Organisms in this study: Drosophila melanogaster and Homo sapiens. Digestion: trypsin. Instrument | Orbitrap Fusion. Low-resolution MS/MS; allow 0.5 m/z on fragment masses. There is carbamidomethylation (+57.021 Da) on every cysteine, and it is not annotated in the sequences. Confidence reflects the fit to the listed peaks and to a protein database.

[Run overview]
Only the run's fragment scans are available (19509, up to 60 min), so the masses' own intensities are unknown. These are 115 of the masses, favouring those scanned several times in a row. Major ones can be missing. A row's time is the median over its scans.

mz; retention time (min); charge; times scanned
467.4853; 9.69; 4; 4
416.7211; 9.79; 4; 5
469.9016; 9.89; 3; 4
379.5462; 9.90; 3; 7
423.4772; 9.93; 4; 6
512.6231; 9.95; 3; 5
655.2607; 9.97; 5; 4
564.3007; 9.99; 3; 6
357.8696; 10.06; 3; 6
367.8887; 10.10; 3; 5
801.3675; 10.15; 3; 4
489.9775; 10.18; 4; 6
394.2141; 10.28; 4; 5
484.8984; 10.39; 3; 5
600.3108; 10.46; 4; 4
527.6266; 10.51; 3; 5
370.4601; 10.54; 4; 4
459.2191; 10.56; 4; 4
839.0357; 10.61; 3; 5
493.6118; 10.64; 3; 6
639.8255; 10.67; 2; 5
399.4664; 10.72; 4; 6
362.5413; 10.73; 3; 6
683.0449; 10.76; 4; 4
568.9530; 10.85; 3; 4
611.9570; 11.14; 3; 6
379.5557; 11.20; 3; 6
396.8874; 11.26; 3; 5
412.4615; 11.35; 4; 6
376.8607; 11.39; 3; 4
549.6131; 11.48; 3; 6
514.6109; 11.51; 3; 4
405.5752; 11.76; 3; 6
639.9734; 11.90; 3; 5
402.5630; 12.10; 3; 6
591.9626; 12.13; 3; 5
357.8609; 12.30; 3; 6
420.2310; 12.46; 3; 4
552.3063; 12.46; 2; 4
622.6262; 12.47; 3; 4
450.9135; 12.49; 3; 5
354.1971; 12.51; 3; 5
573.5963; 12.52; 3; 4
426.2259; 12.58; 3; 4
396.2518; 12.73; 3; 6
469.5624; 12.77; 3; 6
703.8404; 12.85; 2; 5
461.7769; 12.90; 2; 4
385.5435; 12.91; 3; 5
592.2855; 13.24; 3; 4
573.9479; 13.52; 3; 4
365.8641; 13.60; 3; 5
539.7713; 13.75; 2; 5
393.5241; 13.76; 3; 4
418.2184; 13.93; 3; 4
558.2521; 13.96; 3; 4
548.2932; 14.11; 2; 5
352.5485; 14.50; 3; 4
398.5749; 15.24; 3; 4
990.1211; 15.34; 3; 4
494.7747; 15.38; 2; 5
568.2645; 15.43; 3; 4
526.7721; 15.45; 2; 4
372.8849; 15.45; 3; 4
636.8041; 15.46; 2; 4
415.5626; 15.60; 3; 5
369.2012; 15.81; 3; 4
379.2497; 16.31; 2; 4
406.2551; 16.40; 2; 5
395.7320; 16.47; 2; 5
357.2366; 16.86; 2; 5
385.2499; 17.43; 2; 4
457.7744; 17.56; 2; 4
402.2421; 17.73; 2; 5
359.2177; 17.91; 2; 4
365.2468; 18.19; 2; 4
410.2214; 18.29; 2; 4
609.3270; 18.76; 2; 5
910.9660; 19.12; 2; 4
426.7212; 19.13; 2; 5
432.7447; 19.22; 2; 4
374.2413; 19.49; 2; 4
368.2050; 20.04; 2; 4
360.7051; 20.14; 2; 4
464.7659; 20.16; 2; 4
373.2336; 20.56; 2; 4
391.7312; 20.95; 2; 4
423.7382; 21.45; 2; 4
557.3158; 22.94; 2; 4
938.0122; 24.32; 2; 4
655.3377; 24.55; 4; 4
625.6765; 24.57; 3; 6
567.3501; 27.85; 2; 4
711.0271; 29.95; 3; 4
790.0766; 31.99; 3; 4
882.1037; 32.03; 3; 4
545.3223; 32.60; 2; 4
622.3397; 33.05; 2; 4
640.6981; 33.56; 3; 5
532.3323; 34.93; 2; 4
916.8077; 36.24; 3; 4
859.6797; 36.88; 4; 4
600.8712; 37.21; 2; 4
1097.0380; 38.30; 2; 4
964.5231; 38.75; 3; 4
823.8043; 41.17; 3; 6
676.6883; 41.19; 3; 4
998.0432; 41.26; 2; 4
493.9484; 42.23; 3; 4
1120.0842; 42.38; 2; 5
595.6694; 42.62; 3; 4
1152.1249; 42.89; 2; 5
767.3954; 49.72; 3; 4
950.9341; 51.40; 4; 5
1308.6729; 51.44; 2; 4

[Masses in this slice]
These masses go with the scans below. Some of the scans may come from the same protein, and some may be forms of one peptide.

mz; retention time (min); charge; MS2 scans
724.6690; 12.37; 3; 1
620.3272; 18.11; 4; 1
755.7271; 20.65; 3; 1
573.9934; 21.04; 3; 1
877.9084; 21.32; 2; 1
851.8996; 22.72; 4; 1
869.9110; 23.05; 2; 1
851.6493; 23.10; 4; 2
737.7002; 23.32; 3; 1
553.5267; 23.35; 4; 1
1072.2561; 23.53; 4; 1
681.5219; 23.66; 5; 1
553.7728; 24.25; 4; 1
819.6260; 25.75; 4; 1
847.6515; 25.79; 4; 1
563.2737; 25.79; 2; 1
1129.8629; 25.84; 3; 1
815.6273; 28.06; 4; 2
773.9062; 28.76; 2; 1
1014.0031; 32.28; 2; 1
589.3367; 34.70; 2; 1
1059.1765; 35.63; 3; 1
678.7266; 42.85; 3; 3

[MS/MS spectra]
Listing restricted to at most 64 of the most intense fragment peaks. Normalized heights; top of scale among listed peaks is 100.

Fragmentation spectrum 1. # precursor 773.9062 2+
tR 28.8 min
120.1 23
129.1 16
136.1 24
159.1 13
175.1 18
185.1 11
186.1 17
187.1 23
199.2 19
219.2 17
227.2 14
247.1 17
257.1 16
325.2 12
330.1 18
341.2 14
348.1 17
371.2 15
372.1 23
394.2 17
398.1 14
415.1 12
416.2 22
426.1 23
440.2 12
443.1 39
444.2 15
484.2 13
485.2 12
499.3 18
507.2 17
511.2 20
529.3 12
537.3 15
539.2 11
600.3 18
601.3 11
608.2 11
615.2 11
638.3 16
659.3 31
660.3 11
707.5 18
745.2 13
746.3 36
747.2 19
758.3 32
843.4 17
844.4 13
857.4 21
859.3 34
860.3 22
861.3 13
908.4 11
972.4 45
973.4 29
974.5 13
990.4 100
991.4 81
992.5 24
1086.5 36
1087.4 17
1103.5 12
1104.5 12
Suggested sequence: VFTINDVVCPLNR (prob. 0.99)
From: Isoform 62.3 of Modifier of mdg4 (mod(mdg4), Q86B87-4, Drosophila melanogaster) (or a close relative)
Ions assigned: imm F 120.1; y1 175.1; a2 219.2; b2 247.1; b3-H2O 330.1; b3 348.1; b4-H2O 443.1; b4-H2O iso1 444.2; y4 499.3; y10^2 600.3; y5 659.3; y5 iso1 660.3; y6 758.3; y7 857.4; y8 972.4; y8 iso1 973.4; y9 1086.5; y9 iso1 1087.4

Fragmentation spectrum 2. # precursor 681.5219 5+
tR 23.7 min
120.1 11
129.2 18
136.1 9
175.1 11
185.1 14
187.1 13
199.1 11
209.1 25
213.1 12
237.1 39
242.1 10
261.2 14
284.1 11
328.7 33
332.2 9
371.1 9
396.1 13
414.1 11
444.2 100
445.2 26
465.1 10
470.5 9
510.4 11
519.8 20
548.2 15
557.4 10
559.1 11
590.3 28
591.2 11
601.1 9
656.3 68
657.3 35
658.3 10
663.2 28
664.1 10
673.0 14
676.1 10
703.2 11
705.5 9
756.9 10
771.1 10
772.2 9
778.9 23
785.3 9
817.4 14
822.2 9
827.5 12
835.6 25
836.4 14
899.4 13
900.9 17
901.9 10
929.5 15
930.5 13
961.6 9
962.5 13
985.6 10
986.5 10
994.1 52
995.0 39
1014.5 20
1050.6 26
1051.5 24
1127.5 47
Suggested sequence: KLSTLGPHYHQM(+15.99)FIMGELMEGDSEPDPTAR (prob. 0.80); KLSTLGPHYHQMFIM(+15.99)GELMEGDSEPDPTAR (prob. 0.05)
From: Integrator complex subunit 5 (omd, Q9VFS6, Drosophila melanogaster)
Ions assigned (top candidate): imm F 120.1; imm Y 136.1; y1 175.1; b2 242.1; y6^2 328.7; y4 444.2; y4 iso1 445.2; y5 559.1; y6 656.3; y6 iso1 657.3; b12^2 705.5; b13^2 778.9; y7 785.3; b8-NH3 817.4; b14^2 835.6; b15^2 900.9; b16^2 929.5; b17^2 994.1; b18^2 1050.6

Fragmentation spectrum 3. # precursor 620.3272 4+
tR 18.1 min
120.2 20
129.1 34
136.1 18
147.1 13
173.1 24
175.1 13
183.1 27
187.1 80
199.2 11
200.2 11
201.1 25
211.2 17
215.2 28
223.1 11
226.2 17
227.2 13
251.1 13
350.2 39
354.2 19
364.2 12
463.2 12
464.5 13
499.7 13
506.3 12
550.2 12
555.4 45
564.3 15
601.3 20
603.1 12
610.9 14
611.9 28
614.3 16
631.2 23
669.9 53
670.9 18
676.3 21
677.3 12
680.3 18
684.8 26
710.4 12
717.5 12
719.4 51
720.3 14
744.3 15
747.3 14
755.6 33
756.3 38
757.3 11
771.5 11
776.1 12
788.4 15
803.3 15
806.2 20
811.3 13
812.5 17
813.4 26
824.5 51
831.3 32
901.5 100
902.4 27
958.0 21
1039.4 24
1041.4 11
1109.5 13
Suggested sequence: GRGDMNLSPIVGATPQKPTGTAPGR (prob. 0.99)
From: AT29009p (CG9028, Q32KC5, Drosophila melanogaster)
Ions assigned: b3^2 136.1; y1 175.1; y5^2 251.1; y17^3 550.2; y11^2 555.4; b6 631.2; y14^2 669.9; b14-H2O^2 676.3; y15^2 719.4; b7 744.3; y8 756.3; y8 iso1 757.3; y16^2 776.1; b8-H2O 813.4; y17^2 824.5; b8 831.3; b18-H2O^2 901.5; b10 1041.4; y11 1109.5

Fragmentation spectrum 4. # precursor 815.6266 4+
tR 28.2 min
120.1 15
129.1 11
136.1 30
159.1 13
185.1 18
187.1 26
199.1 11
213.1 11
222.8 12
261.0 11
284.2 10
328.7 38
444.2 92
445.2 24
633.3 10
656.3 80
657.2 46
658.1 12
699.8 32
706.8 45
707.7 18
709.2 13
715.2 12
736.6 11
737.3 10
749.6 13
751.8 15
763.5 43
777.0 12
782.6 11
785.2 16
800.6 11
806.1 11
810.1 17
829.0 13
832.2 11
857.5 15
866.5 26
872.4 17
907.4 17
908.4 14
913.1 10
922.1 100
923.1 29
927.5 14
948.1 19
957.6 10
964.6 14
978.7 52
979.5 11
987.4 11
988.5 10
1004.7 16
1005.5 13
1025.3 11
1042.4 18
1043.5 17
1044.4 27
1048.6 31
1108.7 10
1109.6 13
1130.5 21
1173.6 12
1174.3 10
Suggested sequence: LSTLGPHYHQMFIMGELMEGDSEPDPTAR (prob. 0.99)
From: Integrator complex subunit 5 (omd, Q9VFS6, Drosophila melanogaster)
Ions assigned: imm F 120.1; imm Y 136.1; y4^2 222.8; b3-H2O 284.2; y6^2 328.7; y4 444.2; y4 iso1 445.2; b11^2 633.3; y6 656.3; b12^2 706.8; b13^2 763.5; y7 785.2; b14^2 829.0; b15^2 857.5; y8 872.4; b16-H2O^2 913.1; b16^2 922.1; b17^2 978.7; y9 987.4; y10 1044.4; b19^2 1108.7; y11 1173.6

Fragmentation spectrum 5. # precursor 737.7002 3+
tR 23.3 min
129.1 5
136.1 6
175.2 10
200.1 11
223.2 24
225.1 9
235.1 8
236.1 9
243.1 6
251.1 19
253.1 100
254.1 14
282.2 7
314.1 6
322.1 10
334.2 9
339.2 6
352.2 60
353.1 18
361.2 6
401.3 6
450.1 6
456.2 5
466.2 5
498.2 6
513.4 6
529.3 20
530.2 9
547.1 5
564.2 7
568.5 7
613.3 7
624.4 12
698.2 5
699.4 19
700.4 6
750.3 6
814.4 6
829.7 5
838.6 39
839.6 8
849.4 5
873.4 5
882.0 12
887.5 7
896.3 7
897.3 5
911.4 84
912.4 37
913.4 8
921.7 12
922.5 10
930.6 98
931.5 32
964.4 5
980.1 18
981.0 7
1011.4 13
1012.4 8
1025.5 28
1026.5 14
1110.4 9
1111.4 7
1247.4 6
Suggested sequence: DHVPSPALFHVDNNGLHWR (prob. 0.99)
From: Integrator complex subunit 5 (omd, Q9VFS6, Drosophila melanogaster)
Ions assigned: y1 175.2; a2 or b4^2 225.1; b2-H2O 235.1; b2 253.1; b3-H2O 334.2; b3 352.2; b3 iso1 353.1; y2 361.2; y3 498.2; y10^2 624.4; y11^2 698.2; y18^3 699.4; y14^2 838.6; y15^2 882.0; y7 896.3; y7 iso1 897.3; y16-H2O^2 921.7; y16^2 930.6; b9 964.4; y17^2 980.1; y8 1011.4; y8 iso1 1012.4; y9 1110.4; y9 iso1 1111.4; y10 1247.4

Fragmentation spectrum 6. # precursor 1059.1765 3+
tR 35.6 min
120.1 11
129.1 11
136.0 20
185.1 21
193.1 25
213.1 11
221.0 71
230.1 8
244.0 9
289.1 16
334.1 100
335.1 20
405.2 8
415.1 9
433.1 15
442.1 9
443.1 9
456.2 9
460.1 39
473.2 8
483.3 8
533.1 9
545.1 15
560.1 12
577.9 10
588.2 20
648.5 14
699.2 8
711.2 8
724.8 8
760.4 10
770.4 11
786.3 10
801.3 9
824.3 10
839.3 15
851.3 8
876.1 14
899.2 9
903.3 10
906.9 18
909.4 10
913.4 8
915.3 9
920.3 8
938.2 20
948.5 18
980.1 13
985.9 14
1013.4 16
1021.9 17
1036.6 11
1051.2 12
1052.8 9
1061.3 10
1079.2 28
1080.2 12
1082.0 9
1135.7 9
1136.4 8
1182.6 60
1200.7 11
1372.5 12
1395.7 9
Suggested sequence: GYLVTQDELDQTLEQFKEMFGDKPSEK (prob. 0.90)
From: DNA-directed RNA polymerases I, II, and III subunit RPABC1 (Polr2E, Q7JZF5, Drosophila melanogaster)
Ions assigned: imm F 120.1; imm Y 136.0; a2 193.1; b2 221.0; b3 334.1; a4 405.2; b4-H2O 415.1; b4 433.1; y4-H2O 442.1; y4 460.1; y5 588.2; y7 760.4; y13^2 786.3; y15^2 906.9; y23^3 915.3; y25^3 985.9; y17^2 1021.9; y18^2 1079.2; y19^2 1135.7; y23^2 1372.5

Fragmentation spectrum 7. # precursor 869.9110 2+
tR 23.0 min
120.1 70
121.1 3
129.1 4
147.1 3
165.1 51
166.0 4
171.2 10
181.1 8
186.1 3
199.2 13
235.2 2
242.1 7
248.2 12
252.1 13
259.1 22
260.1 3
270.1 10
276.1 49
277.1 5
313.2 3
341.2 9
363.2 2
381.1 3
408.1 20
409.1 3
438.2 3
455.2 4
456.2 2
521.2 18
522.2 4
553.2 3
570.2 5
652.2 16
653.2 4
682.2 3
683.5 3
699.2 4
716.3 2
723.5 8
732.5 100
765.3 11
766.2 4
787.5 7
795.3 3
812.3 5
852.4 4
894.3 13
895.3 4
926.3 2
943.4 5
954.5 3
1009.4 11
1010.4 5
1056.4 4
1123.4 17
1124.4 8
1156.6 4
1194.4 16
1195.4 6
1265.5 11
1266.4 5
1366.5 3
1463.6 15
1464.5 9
Suggested sequence: FQPTAANDELMLCTK (prob. 0.99)
From: Integrator complex subunit 5 (omd, Q9VFS6, Drosophila melanogaster)
Ions assigned: y1 147.1; y2 248.2; b2-NH3 259.1; b2 276.1; y3 408.1; y3 iso1 409.1; y4 521.2; y4 iso1 522.2; y9-H2O^2 553.2; y5 652.2; y5 iso1 653.2; y13-H2O^2 723.5; y13^2 732.5; y6 765.3; y6 iso1 766.2; y7 894.3; y7 iso1 895.3; y8 1009.4; y8 iso1 1010.4; y9 1123.4; y9 iso1 1124.4; y10 1194.4; y10 iso1 1195.4; y11 1265.5; y11 iso1 1266.4; y12 1366.5; y13 1463.6; y13 iso1 1464.5

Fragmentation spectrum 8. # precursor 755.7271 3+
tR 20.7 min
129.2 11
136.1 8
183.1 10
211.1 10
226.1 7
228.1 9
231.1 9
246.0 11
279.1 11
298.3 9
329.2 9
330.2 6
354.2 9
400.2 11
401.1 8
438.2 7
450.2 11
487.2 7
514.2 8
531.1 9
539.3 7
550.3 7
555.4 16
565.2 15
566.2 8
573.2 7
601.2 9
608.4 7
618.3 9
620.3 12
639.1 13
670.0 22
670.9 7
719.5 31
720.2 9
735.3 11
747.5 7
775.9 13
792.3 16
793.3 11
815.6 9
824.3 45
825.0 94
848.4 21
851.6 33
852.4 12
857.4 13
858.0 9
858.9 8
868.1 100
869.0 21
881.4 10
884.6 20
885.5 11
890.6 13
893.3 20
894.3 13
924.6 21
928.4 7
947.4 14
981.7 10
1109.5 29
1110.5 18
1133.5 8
Relative to scan 3, this peptide measures about 213.12 Da lighter. The peaks in common include that scan's y11, y11^2, y14^2, y15^2, y16^2, y17^2 and y17^3. Shifted by that mass: that scan's b7 to 531.1 (b5 here), b8 to 618.3 (b6 here).
Suggested sequence: GDMNLSPIVGATPQKPTGTAPGR (prob. 0.99)
From: AT29009p (CG9028, Q32KC5, Drosophila melanogaster)
Ions assigned: y3 329.2; y4 or b4-H2O 400.2; b5-NH3 514.2; b5 531.1; y17^3 550.3; y11^2 555.4; b6-NH3 601.2; b6 618.3; y14^2 670.0; y15^2 719.5; y16^2 775.9; y17^2 824.3; y18^2 868.1; y9 884.6; y9 iso1 885.5; y19^2 or b19-H2O^2 924.6; y20^2 981.7; y11 1109.5; y11 iso1 1110.5

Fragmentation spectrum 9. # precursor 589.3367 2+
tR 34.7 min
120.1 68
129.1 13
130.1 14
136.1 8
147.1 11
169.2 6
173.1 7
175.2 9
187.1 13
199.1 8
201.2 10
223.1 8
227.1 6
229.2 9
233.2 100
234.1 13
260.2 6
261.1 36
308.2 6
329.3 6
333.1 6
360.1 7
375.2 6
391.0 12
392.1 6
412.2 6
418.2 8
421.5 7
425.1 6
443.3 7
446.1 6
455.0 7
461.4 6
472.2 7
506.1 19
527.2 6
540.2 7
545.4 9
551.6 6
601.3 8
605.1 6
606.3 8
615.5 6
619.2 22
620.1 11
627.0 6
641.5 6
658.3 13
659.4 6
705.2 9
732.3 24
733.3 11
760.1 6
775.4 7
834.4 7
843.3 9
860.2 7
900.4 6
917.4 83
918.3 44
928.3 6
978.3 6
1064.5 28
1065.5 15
Suggested sequence: LFGQLLDMLK (prob. 0.99)
From: RNA helicase aquarius (salsa, Q7KSN8, Drosophila melanogaster)
Ions assigned: imm F 120.1; y1-H2O 129.1; y1-NH3 130.1; y1 147.1; a2 233.2; y2 260.2; b2 261.1; y3 391.0; a4 418.2; b4 446.1; y4 506.1; y5-H2O 601.3; y5 619.2; y5 iso1 620.1; y6 732.3; y6 iso1 733.3; y7-NH3 843.3; y8 917.4; y9 1064.5; y9 iso1 1065.5

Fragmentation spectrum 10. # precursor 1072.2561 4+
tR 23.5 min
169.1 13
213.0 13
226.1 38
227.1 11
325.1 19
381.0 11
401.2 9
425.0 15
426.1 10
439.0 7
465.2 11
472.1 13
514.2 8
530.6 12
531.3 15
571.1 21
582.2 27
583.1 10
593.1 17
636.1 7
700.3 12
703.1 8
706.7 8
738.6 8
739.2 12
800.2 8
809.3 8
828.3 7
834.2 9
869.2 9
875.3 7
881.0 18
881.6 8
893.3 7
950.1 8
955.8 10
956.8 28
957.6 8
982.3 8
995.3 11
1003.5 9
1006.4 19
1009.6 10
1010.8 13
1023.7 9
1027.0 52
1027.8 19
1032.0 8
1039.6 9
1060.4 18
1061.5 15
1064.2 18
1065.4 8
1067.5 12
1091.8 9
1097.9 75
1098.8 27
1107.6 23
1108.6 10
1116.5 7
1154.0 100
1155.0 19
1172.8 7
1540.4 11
Suggested sequence: DMPQVEQPAPDPDPEPAEEPPKSQVTAETDPASYKLPER (prob. 0.90)
From: AT29009p (CG9028, Q32KC5, Drosophila melanogaster)
Ions assigned: y3 401.2; b4 472.1; y4 514.2; y9^2 530.6; b5 571.1; b6 700.3; y12^2 703.1; y20^3 or y13^2 738.6; a7 800.2; b7 828.3; y24^3 881.0; y18^2 1010.8; y28^3 1027.0; y9 1060.4; y9 iso1 1061.5; y30^3 1097.9; y20^2 1107.6; y32^3 1154.0

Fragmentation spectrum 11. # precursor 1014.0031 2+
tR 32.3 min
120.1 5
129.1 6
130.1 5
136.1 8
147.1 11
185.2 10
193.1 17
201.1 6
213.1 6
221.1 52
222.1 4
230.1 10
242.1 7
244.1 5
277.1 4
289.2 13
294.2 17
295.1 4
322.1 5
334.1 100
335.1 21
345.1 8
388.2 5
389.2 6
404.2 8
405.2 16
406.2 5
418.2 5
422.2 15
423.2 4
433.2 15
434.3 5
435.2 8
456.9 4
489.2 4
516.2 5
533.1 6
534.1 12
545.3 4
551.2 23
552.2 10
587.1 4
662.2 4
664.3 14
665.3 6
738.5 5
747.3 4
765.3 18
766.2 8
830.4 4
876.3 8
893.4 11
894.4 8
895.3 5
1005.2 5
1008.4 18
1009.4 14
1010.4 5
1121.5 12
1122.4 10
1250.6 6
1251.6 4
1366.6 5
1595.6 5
Against scan 6, this peptide measures about 1148.52 Da lighter. The peaks in common include that scan's b2, b3 and b4.
Suggested sequence: GYLVTQDELDQTLEQFK (prob. 0.99)
From: DNA-directed RNA polymerases I, II, and III subunit RPABC1 (Polr2E, Q7JZF5, Drosophila melanogaster)
Ions assigned: imm F 120.1; y1-H2O 129.1; imm Y 136.1; y1 147.1; a2 193.1; b2 221.1; y2-NH3 277.1; y2 294.2; b3 334.1; y3-H2O 404.2; a4 or y3-NH3 405.2; y3 422.2; y3 iso1 423.2; b4 433.2; b4 iso1 434.3; b5-H2O 516.2; y4-H2O 533.1; b5 or y4-NH3 534.1; y4 551.2; y4 iso1 552.2; b6 662.2; y5 664.3; y5 iso1 665.3; y6 765.3; y6 iso1 766.2; y7-NH3 876.3; y7 893.4; y7 iso1 894.4; y8 1008.4; y8 iso1 1009.4; y9 1121.5; y9 iso1 1122.4; y10 1250.6; y10 iso1 1251.6

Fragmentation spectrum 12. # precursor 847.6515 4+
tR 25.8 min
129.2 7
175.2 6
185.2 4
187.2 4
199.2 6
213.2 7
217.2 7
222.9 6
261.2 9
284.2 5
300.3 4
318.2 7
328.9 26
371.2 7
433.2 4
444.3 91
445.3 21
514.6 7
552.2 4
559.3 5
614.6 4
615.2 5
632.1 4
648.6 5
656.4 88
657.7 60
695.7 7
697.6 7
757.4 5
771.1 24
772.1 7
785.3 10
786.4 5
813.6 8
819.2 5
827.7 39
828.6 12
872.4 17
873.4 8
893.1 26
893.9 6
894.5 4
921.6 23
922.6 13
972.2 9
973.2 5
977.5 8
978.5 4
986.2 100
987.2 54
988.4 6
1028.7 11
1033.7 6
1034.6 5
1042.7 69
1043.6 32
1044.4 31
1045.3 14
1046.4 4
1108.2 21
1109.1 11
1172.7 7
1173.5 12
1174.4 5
Compared with scan 4, this peptide measures about 128.10 Da heavier. Shared peaks include scan 4's y4, y6, y6^2, y7, y8 and y11. Moved by the same mass, divided by the ion's charge: that scan's b12^2 to 771.1 (b13^2 here), b13^2 to 827.7 (b14^2 here), b14^2 to 893.1 (b15^2 here), b15^2 to 921.6 (b16^2 here), b16^2 to 986.2 (b17^2 here).
Suggested sequence: KLSTLGPHYHQMFIMGELMEGDSEPDPTAR (prob. 0.99)
From: Integrator complex subunit 5 (omd, Q9VFS6, Drosophila melanogaster)
Ions assigned: y1 175.2; y6^2 328.9; y4 444.3; y4 iso1 445.3; y5 559.3; y6 656.4; b17^3 657.7; b13^2 771.1; y7 785.3; y7 iso1 786.4; b14^2 827.7; y8 872.4; y8 iso1 873.4; b15^2 893.1; b16^2 921.6; b17^2 986.2; b18^2 1042.7; b19^2 1108.2; b20^2 1172.7; y11 1173.5; y11 iso1 1174.4

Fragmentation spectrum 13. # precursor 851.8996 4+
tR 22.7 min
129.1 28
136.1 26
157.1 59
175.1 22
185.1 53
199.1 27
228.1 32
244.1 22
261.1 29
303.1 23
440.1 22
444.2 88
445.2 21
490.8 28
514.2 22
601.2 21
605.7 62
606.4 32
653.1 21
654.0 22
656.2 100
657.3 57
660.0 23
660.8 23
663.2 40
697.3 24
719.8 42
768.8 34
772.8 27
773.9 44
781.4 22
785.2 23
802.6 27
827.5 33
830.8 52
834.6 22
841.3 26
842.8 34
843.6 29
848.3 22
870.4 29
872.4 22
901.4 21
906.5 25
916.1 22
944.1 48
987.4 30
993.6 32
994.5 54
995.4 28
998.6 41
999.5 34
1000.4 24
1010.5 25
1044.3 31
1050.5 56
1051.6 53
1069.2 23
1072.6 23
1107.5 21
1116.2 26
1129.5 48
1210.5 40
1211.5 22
Suggested sequence: KLSTLGPHYHQMFIM(+15.99)GELMEGDSEPDPTAR at M+1 (prob. 0.65); KLSTLGPHYHQM(+15.99)FIMGELMEGDSEPDPTAR at M+1 (prob. 0.25); KLSTLGPHYHQMFIMGELM(+15.99)EGDSEPDPTAR at M+1 (prob. 0.10)
From: Integrator complex subunit 5 (omd, Q9VFS6, Drosophila melanogaster)
Ions assigned (top candidate): imm Y 136.1; y1-H2O 157.1; y1 175.1; y2-H2O 228.1; y4 444.2; y4 iso1 445.2; b15^3 601.2; y6 656.2; b17^3 663.2; b7 or b12^2 697.3; y14^2 773.9; y7 785.2; y15^2 802.6; b14^2 827.5; b8 834.6; y8 872.4; b15^2 901.4; y9 987.4; b17^2 994.5; y10 1044.3; b18^2 1050.5; b19^2 1116.2

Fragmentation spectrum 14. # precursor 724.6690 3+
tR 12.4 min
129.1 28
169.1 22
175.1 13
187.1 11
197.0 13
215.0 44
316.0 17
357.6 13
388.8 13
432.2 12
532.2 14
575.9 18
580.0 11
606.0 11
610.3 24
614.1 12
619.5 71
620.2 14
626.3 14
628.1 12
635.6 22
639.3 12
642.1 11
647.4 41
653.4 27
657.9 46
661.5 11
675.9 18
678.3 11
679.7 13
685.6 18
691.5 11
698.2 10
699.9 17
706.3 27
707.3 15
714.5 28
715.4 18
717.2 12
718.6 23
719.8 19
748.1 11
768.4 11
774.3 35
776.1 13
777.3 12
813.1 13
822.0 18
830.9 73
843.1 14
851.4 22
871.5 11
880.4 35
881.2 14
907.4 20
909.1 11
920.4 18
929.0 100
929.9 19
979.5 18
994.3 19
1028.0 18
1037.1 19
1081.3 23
Suggested sequence: VDTPVLNQSHSSSNSSGGGGER (prob. 0.99)
From: AT29009p (CG9028, Q32KC5, Drosophila melanogaster)
Ions assigned: y1 175.1; a2 187.1; b2 215.0; y6 532.2; y7 or y19^3 619.5; y14^2 or y20^3 653.4; y8 706.3; y8 iso1 707.3; y15^2 717.2; b15-H2O^2 768.4; y16^2 774.3; y17^2 830.9; y18^2 880.4; y10 907.4; y19^2 929.0; y20^2 979.5; y11 994.3; y21^2 1037.1

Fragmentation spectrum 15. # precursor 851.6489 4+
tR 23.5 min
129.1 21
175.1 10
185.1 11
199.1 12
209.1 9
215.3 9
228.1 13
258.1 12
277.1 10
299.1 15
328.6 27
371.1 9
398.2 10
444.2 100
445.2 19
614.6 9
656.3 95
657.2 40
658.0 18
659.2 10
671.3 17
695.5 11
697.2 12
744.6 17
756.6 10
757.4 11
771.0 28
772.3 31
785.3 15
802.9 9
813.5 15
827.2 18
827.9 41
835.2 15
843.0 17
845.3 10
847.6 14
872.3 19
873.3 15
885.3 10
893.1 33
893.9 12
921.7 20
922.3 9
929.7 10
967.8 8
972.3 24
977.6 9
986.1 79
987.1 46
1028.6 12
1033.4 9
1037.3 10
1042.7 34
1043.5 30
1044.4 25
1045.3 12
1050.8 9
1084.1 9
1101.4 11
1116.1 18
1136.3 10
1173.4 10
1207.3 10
Relative to scan 12, the neutral mass is about 15.99 Da heavier. Shared peaks include that scan's b18^2, y1, y4, y6, y6^2, y7, y8 and y11. Shifted by that mass, divided by the ion's charge: scan 12's b19^2 to 1116.1.
Suggested sequence: KLSTLGPHYHQMFIMGELM(+15.99)EGDSEPDPTAR (prob. 0.95)
From: Integrator complex subunit 5 (omd, Q9VFS6, Drosophila melanogaster)
Ions assigned: y1 175.1; y2-H2O 228.1; y6^2 328.6; y4 444.2; y4 iso1 445.2; y6 656.3; y6 iso1 657.2; b19^3 744.6; b13^2 771.0; y7 785.3; b14^2 827.9; y8 872.3; b15^2 893.1; b16^2 921.7; b17^2 986.1; b18-H2O^2 1033.4; b18^2 1042.7; y10 1044.4; y10 iso1 1045.3; b19^2 1116.1; y11 1173.4

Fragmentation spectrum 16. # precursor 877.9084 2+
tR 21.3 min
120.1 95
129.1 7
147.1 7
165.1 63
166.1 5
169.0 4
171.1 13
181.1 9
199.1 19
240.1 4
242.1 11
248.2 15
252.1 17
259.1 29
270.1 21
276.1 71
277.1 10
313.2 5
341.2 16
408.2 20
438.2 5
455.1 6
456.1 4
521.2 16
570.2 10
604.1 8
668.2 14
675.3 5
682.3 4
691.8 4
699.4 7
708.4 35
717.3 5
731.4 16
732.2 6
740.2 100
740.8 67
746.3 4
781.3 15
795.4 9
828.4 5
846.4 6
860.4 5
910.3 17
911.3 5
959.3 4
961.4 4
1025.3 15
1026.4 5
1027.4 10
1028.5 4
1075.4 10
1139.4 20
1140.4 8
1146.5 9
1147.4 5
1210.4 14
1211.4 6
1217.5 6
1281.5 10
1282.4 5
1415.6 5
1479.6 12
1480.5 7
Compared with scan 7, the neutral mass is about 15.99 Da heavier. Shared peaks include that scan's b2, y1, y2, y3 and y4. Shifted by that mass: that scan's y5 to 668.2, y6 to 781.3, y7 to 910.3, y8 to 1025.3, y9 to 1139.4.
Suggested sequence: FQPTAANDELM(+15.99)LCTK (prob. 0.99)
From: Integrator complex subunit 5 (omd, Q9VFS6, Drosophila melanogaster)
Ions assigned: y1-H2O 129.1; y1 147.1; y2 248.2; b2-NH3 259.1; b2 276.1; y3 408.2; y4 521.2; y9^2 570.2; y5 668.2; y12^2 691.8; y13-H2O^2 731.4; y13^2 740.2; y6 781.3; y14-H2O^2 795.4; b8-NH3 828.4; y7 910.3; y7 iso1 911.3; y8 1025.3; y8 iso1 1026.4; y9 1139.4; y9 iso1 1140.4; y10 1210.4; y10 iso1 1211.4; b11-NH3 1217.5; y11 1281.5; y11 iso1 1282.4; y13 1479.6; y13 iso1 1480.5

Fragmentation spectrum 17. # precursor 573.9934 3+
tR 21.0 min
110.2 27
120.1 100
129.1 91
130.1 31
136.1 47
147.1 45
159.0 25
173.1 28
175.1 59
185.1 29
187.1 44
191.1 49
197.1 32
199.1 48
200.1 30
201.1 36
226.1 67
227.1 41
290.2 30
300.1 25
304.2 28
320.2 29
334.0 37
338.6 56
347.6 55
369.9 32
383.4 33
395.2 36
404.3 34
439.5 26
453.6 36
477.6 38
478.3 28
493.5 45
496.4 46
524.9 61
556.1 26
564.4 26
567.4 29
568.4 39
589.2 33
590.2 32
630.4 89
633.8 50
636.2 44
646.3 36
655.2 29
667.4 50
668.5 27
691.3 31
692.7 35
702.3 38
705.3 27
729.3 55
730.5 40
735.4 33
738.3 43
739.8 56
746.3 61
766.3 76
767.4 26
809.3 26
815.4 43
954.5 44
Suggested sequence: HREPFVPQVGLVSVR (prob. 0.75)
From: RNA helicase aquarius (salsa, Q7KSN8, Drosophila melanogaster), if the peptide is right
Ions assigned: imm F 120.1; y1 175.1; a3 395.2; b8^2 496.4; y6 630.4; b5 667.4; b5 iso1 668.5; b6 766.3; b6 iso1 767.4; y9 954.5

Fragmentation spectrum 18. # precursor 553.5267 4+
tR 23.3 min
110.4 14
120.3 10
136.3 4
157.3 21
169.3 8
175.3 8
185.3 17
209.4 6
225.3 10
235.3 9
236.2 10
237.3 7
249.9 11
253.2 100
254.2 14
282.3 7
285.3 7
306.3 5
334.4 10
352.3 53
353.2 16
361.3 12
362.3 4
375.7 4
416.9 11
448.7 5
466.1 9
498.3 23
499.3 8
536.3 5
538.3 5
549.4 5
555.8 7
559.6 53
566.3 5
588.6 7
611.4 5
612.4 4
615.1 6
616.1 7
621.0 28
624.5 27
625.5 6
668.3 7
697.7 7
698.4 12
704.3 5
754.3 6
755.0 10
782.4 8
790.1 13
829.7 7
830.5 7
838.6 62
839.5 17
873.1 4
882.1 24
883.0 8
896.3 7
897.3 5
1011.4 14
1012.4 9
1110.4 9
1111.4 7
Same neutral mass as scan 5, at another charge and at about the same time. Recurring here: that scan's b2, b3, y1, y2, y3, y10^2, y14^2 and y15^2.
Suggested sequence: DHVPSPALFHVDNNGLHWR (prob. 0.99)
From: Integrator complex subunit 5 (omd, Q9VFS6, Drosophila melanogaster)
Ions assigned: y1-H2O 157.3; y1 175.3; b4^2 or a2 225.3; y3^2 249.9; b2 253.2; y4^2 306.3; b3 352.3; b3 iso1 353.2; y2 361.3; y2 iso1 362.3; y10^3 416.9; y3 498.3; y3 iso1 499.3; b5 536.3; y9^2 555.8; y14^3 559.6; y4 611.4; y16^3 621.0; y10^2 624.5; y5 668.3; b7 704.3; y6 782.4; y13^2 790.1; y14^2 838.6; y15-H2O^2 873.1; y15^2 882.1

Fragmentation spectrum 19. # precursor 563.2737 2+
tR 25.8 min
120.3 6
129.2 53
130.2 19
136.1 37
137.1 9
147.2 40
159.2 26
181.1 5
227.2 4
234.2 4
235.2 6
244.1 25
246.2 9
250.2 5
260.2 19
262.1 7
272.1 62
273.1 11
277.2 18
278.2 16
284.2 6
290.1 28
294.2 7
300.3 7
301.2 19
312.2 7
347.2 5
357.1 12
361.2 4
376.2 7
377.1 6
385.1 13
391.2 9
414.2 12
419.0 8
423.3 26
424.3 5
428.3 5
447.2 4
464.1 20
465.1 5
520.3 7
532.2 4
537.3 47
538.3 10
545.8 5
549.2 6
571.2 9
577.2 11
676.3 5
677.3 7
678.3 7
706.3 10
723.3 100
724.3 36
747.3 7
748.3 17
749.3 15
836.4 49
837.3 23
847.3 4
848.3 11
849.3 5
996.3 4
Suggested sequence: ECIWNYLK (prob. 0.99)
From: Integrator complex subunit 5 (omd, Q9VFS6, Drosophila melanogaster)
Ions assigned: y1-H2O 129.2; imm Y 136.1; y1 147.2; imm W 159.2; y2 260.2; a2 262.1; b2-H2O 272.1; b2 290.1; b3-H2O 385.1; y6^2 419.0; y3 423.3; y3 iso1 424.3; y4-NH3 520.3; y4 537.3; y4 iso1 538.3; b4-H2O 571.2; y5-NH3 706.3; y5 723.3; y5 iso1 724.3; y6 836.4; y6 iso1 837.3; b6-H2O 848.3; y7 996.3

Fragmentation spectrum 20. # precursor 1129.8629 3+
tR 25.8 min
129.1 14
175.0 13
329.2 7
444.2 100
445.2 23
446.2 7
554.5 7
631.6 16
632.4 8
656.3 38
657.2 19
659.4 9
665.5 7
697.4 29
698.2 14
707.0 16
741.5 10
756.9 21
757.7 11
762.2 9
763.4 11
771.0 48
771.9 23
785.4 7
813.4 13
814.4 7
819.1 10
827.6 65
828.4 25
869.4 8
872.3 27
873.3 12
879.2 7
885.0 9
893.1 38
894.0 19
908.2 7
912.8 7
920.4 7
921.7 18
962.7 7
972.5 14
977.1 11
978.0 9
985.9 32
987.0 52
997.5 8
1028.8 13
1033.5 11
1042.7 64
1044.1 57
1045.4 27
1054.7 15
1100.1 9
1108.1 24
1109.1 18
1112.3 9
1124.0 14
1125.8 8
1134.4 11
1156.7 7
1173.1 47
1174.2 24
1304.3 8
Same neutral mass as scan 12, in a different charge state and at about the same time. Recurring here: that scan's b17^2, b18^2, b19^2, y1, y4, y6, y7 and y8.
Suggested sequence: KLSTLGPHYHQMFIMGELMEGDSEPDPTAR (prob. 0.99)
From: Integrator complex subunit 5 (omd, Q9VFS6, Drosophila melanogaster)
Ions assigned: y1 175.0; y4 444.2; y4 iso1 445.2; b11^2 631.6; y6 656.3; y6 iso1 657.2; b7 or b12^2 697.4; b13^2 771.0; y7 785.4; b14^2 827.6; y8 872.3; y8 iso1 873.3; b15^2 893.1; b16^2 921.7; b17-H2O^2 977.1; b17^2 985.9; y26^3 or y9 987.0; b9 997.5; b18-H2O^2 1033.5; b18^2 1042.7; y10 1044.1; b19^2 1108.1; precursor-H2O^3 1124.0; b10 1134.4; b20^2 or y11 1173.1; y12 1304.3

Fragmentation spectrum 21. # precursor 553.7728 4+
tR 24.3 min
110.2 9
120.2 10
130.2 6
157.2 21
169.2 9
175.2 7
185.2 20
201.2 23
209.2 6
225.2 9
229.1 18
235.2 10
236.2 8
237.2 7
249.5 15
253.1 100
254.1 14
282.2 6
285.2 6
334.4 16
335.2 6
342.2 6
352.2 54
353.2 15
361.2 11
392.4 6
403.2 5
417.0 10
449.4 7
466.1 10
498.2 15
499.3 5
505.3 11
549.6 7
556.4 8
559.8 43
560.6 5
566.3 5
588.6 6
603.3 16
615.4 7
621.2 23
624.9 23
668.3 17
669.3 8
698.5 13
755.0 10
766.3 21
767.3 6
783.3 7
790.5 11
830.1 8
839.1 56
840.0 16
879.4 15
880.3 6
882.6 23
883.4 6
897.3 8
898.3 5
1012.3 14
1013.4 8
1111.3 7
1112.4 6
Against scan 5, this peptide measures about 0.98 Da heavier. The peaks in common include that scan's b2, b3, y1, y2, y3, y11^2 and y14^2.
Suggested sequence: DHVPSPALFHVDNN(+0.98)GLHWR (prob. 0.95)
From: Integrator complex subunit 5 (omd, Q9VFS6, Drosophila melanogaster)
Ions assigned: imm F 120.2; y1-H2O 157.2; y1 175.2; b4^2 or a2 225.2; y3^2 249.5; b2 253.1; b3 352.2; b3 iso1 353.2; y2 361.2; y6^2 392.4; y10^3 417.0; y11^3 466.1; y3 498.2; y3 iso1 499.3; y9^2 556.4; y14^3 559.8; y16^3 621.2; y10^2 624.9; y5 668.3; y5 iso1 669.3; y11^2 698.5; y12^2 755.0; y6-NH3 766.3; y6-NH3 iso1 767.3; y6 783.3; y13^2 790.5; y14^2 839.1; y7-H2O 879.4; y7-H2O iso1 880.3; y15^2 882.6; y7 897.3; y7 iso1 898.3; y8 1012.3; y8 iso1 1013.4

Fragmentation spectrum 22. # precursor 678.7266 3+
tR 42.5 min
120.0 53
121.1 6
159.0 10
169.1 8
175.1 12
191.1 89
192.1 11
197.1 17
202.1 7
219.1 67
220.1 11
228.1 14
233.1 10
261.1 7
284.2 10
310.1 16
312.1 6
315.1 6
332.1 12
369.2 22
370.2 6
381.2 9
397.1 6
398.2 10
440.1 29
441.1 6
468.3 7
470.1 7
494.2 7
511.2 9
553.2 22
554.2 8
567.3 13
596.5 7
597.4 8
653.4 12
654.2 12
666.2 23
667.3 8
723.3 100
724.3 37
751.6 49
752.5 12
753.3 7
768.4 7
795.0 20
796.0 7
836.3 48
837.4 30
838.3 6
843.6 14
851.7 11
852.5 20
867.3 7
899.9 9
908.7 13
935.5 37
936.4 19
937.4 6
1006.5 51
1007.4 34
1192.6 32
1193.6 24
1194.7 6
Suggested sequence: AFINSPVLWAVLGLIAGHR (prob. 0.99)
From: Integrator complex subunit 5 (omd, Q9VFS6, Drosophila melanogaster)
Ions assigned: imm F 120.0; imm W 159.0; y1 175.1; a2 191.1; b2-NH3 202.1; b2 219.1; y2 312.1; b3 332.1; y3 369.2; y3 iso1 370.2; y11^3 398.2; y4 440.1; y4 iso1 441.1; y9^2 468.3; y5 553.2; y5 iso1 554.2; y12^2 653.4; y6 666.2; y6 iso1 667.3; y7 723.3; y7 iso1 724.3; y14^2 751.6; y15^2 795.0; y8 836.3; y8 iso1 837.4; y17-NH3^2 or y17-H2O^2 899.9; y17^2 908.7; y9 935.5; y9 iso1 936.4; y10 1006.5; y10 iso1 1007.4; y11 1192.6; y11 iso1 1193.6

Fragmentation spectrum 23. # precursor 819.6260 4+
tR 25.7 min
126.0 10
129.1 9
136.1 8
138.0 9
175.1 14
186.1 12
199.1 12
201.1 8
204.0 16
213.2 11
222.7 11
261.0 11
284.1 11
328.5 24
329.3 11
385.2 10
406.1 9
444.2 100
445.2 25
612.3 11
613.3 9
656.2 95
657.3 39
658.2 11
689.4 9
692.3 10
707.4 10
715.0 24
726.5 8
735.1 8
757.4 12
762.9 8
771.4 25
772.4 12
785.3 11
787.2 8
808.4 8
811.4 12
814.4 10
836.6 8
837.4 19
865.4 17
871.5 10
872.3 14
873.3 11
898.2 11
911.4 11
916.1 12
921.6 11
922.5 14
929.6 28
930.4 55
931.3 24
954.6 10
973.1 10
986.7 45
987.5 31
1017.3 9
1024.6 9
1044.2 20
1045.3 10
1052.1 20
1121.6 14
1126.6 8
Relative to scan 4, the neutral mass is about 16.00 Da heavier. Shared peaks include that scan's y4, y4^2, y6, y7 and y8. Shifted by that mass, divided by the ion's charge: that scan's b12^2 to 715.0, b13^2 to 771.4, b14^2 to 837.4, b15^2 to 865.4, b16^2 to 930.4.
Suggested sequence: LSTLGPHYHQM(+15.99)FIMGELMEGDSEPDPTAR (prob. 0.95)
From: Integrator complex subunit 5 (omd, Q9VFS6, Drosophila melanogaster)
Ions assigned: imm Y 136.1; y1 175.1; b2 201.1; y4^2 222.7; y4 444.2; y4 iso1 445.2; y6 656.2; y6 iso1 657.3; b12^2 715.0; b13^2 771.4; y7 785.3; b14^2 837.4; b15^2 865.4; y8 872.3; b16^2 930.4; b17^2 986.7; b18^2 1052.1

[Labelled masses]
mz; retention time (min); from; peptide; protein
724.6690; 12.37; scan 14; VDTPVLNQSHSSSNSSGGGGER; AT29009p (Q32KC5)
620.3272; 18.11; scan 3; GRGDMNLSPIVGATPQKPTGTAPGR; AT29009p (Q32KC5)
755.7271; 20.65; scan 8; GDMNLSPIVGATPQKPTGTAPGR; AT29009p (Q32KC5)
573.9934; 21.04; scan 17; HREPFVPQVGLVSVR (uncertain); salsa, if the peptide is right
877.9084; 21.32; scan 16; FQPTAANDELM(+15.99)LCTK; omd
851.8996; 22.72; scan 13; KLSTLGPHYHQMFIM(+15.99)GELMEGDSEPDPTAR at M+1 (site uncertain); omd
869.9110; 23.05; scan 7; FQPTAANDELMLCTK; omd
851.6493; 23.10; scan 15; KLSTLGPHYHQMFIMGELM(+15.99)EGDSEPDPTAR; omd
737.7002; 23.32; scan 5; DHVPSPALFHVDNNGLHWR; omd
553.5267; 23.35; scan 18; DHVPSPALFHVDNNGLHWR; omd
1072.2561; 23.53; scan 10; DMPQVEQPAPDPDPEPAEEPPKSQVTAETDPASYKLPER; AT29009p (Q32KC5)
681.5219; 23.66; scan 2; KLSTLGPHYHQM(+15.99)FIMGELMEGDSEPDPTAR (site uncertain); omd
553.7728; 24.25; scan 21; DHVPSPALFHVDNN(+0.98)GLHWR; omd
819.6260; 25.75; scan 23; LSTLGPHYHQM(+15.99)FIMGELMEGDSEPDPTAR; omd
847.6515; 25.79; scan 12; KLSTLGPHYHQMFIMGELMEGDSEPDPTAR; omd
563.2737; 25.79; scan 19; ECIWNYLK; omd
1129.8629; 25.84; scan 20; KLSTLGPHYHQMFIMGELMEGDSEPDPTAR; omd
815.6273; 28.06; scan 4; LSTLGPHYHQMFIMGELMEGDSEPDPTAR; omd
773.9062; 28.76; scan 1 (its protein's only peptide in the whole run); VFTINDVVCPLNR; mod(mdg4) (or a close relative) (rests on one peptide)
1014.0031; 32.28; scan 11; GYLVTQDELDQTLEQFK; Polr2E
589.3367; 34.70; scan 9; LFGQLLDMLK; salsa
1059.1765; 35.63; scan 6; GYLVTQDELDQTLEQFKEMFGDKPSEK; Polr2E
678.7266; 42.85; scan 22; AFINSPVLWAVLGLIAGHR; omd

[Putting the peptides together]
- Scans 2, 4, 5, 7, 12, 13, 15, 16, 18, 19, 20, 21, 22 and 23: 6 peptides of Integrator complex subunit 5 (omd, Q9VFS6, Drosophila melanogaster). These scans cover residues 810-828, 857-871, 908-934 and 958-987 of its 994 residues.
- Scans 3, 8, 10 and 14: 4 peptides of AT29009p (CG9028, Q32KC5, Drosophila melanogaster). These scans cover residues 289-313, 438-459 and 497-535 of its 891 residues.
- Scans 6 and 11: 2 peptides of DNA-directed RNA polymerases I, II, and III subunit RPABC1 (Polr2E, Q7JZF5, Drosophila melanogaster). These scans cover residues 25-51 of its 210 residues.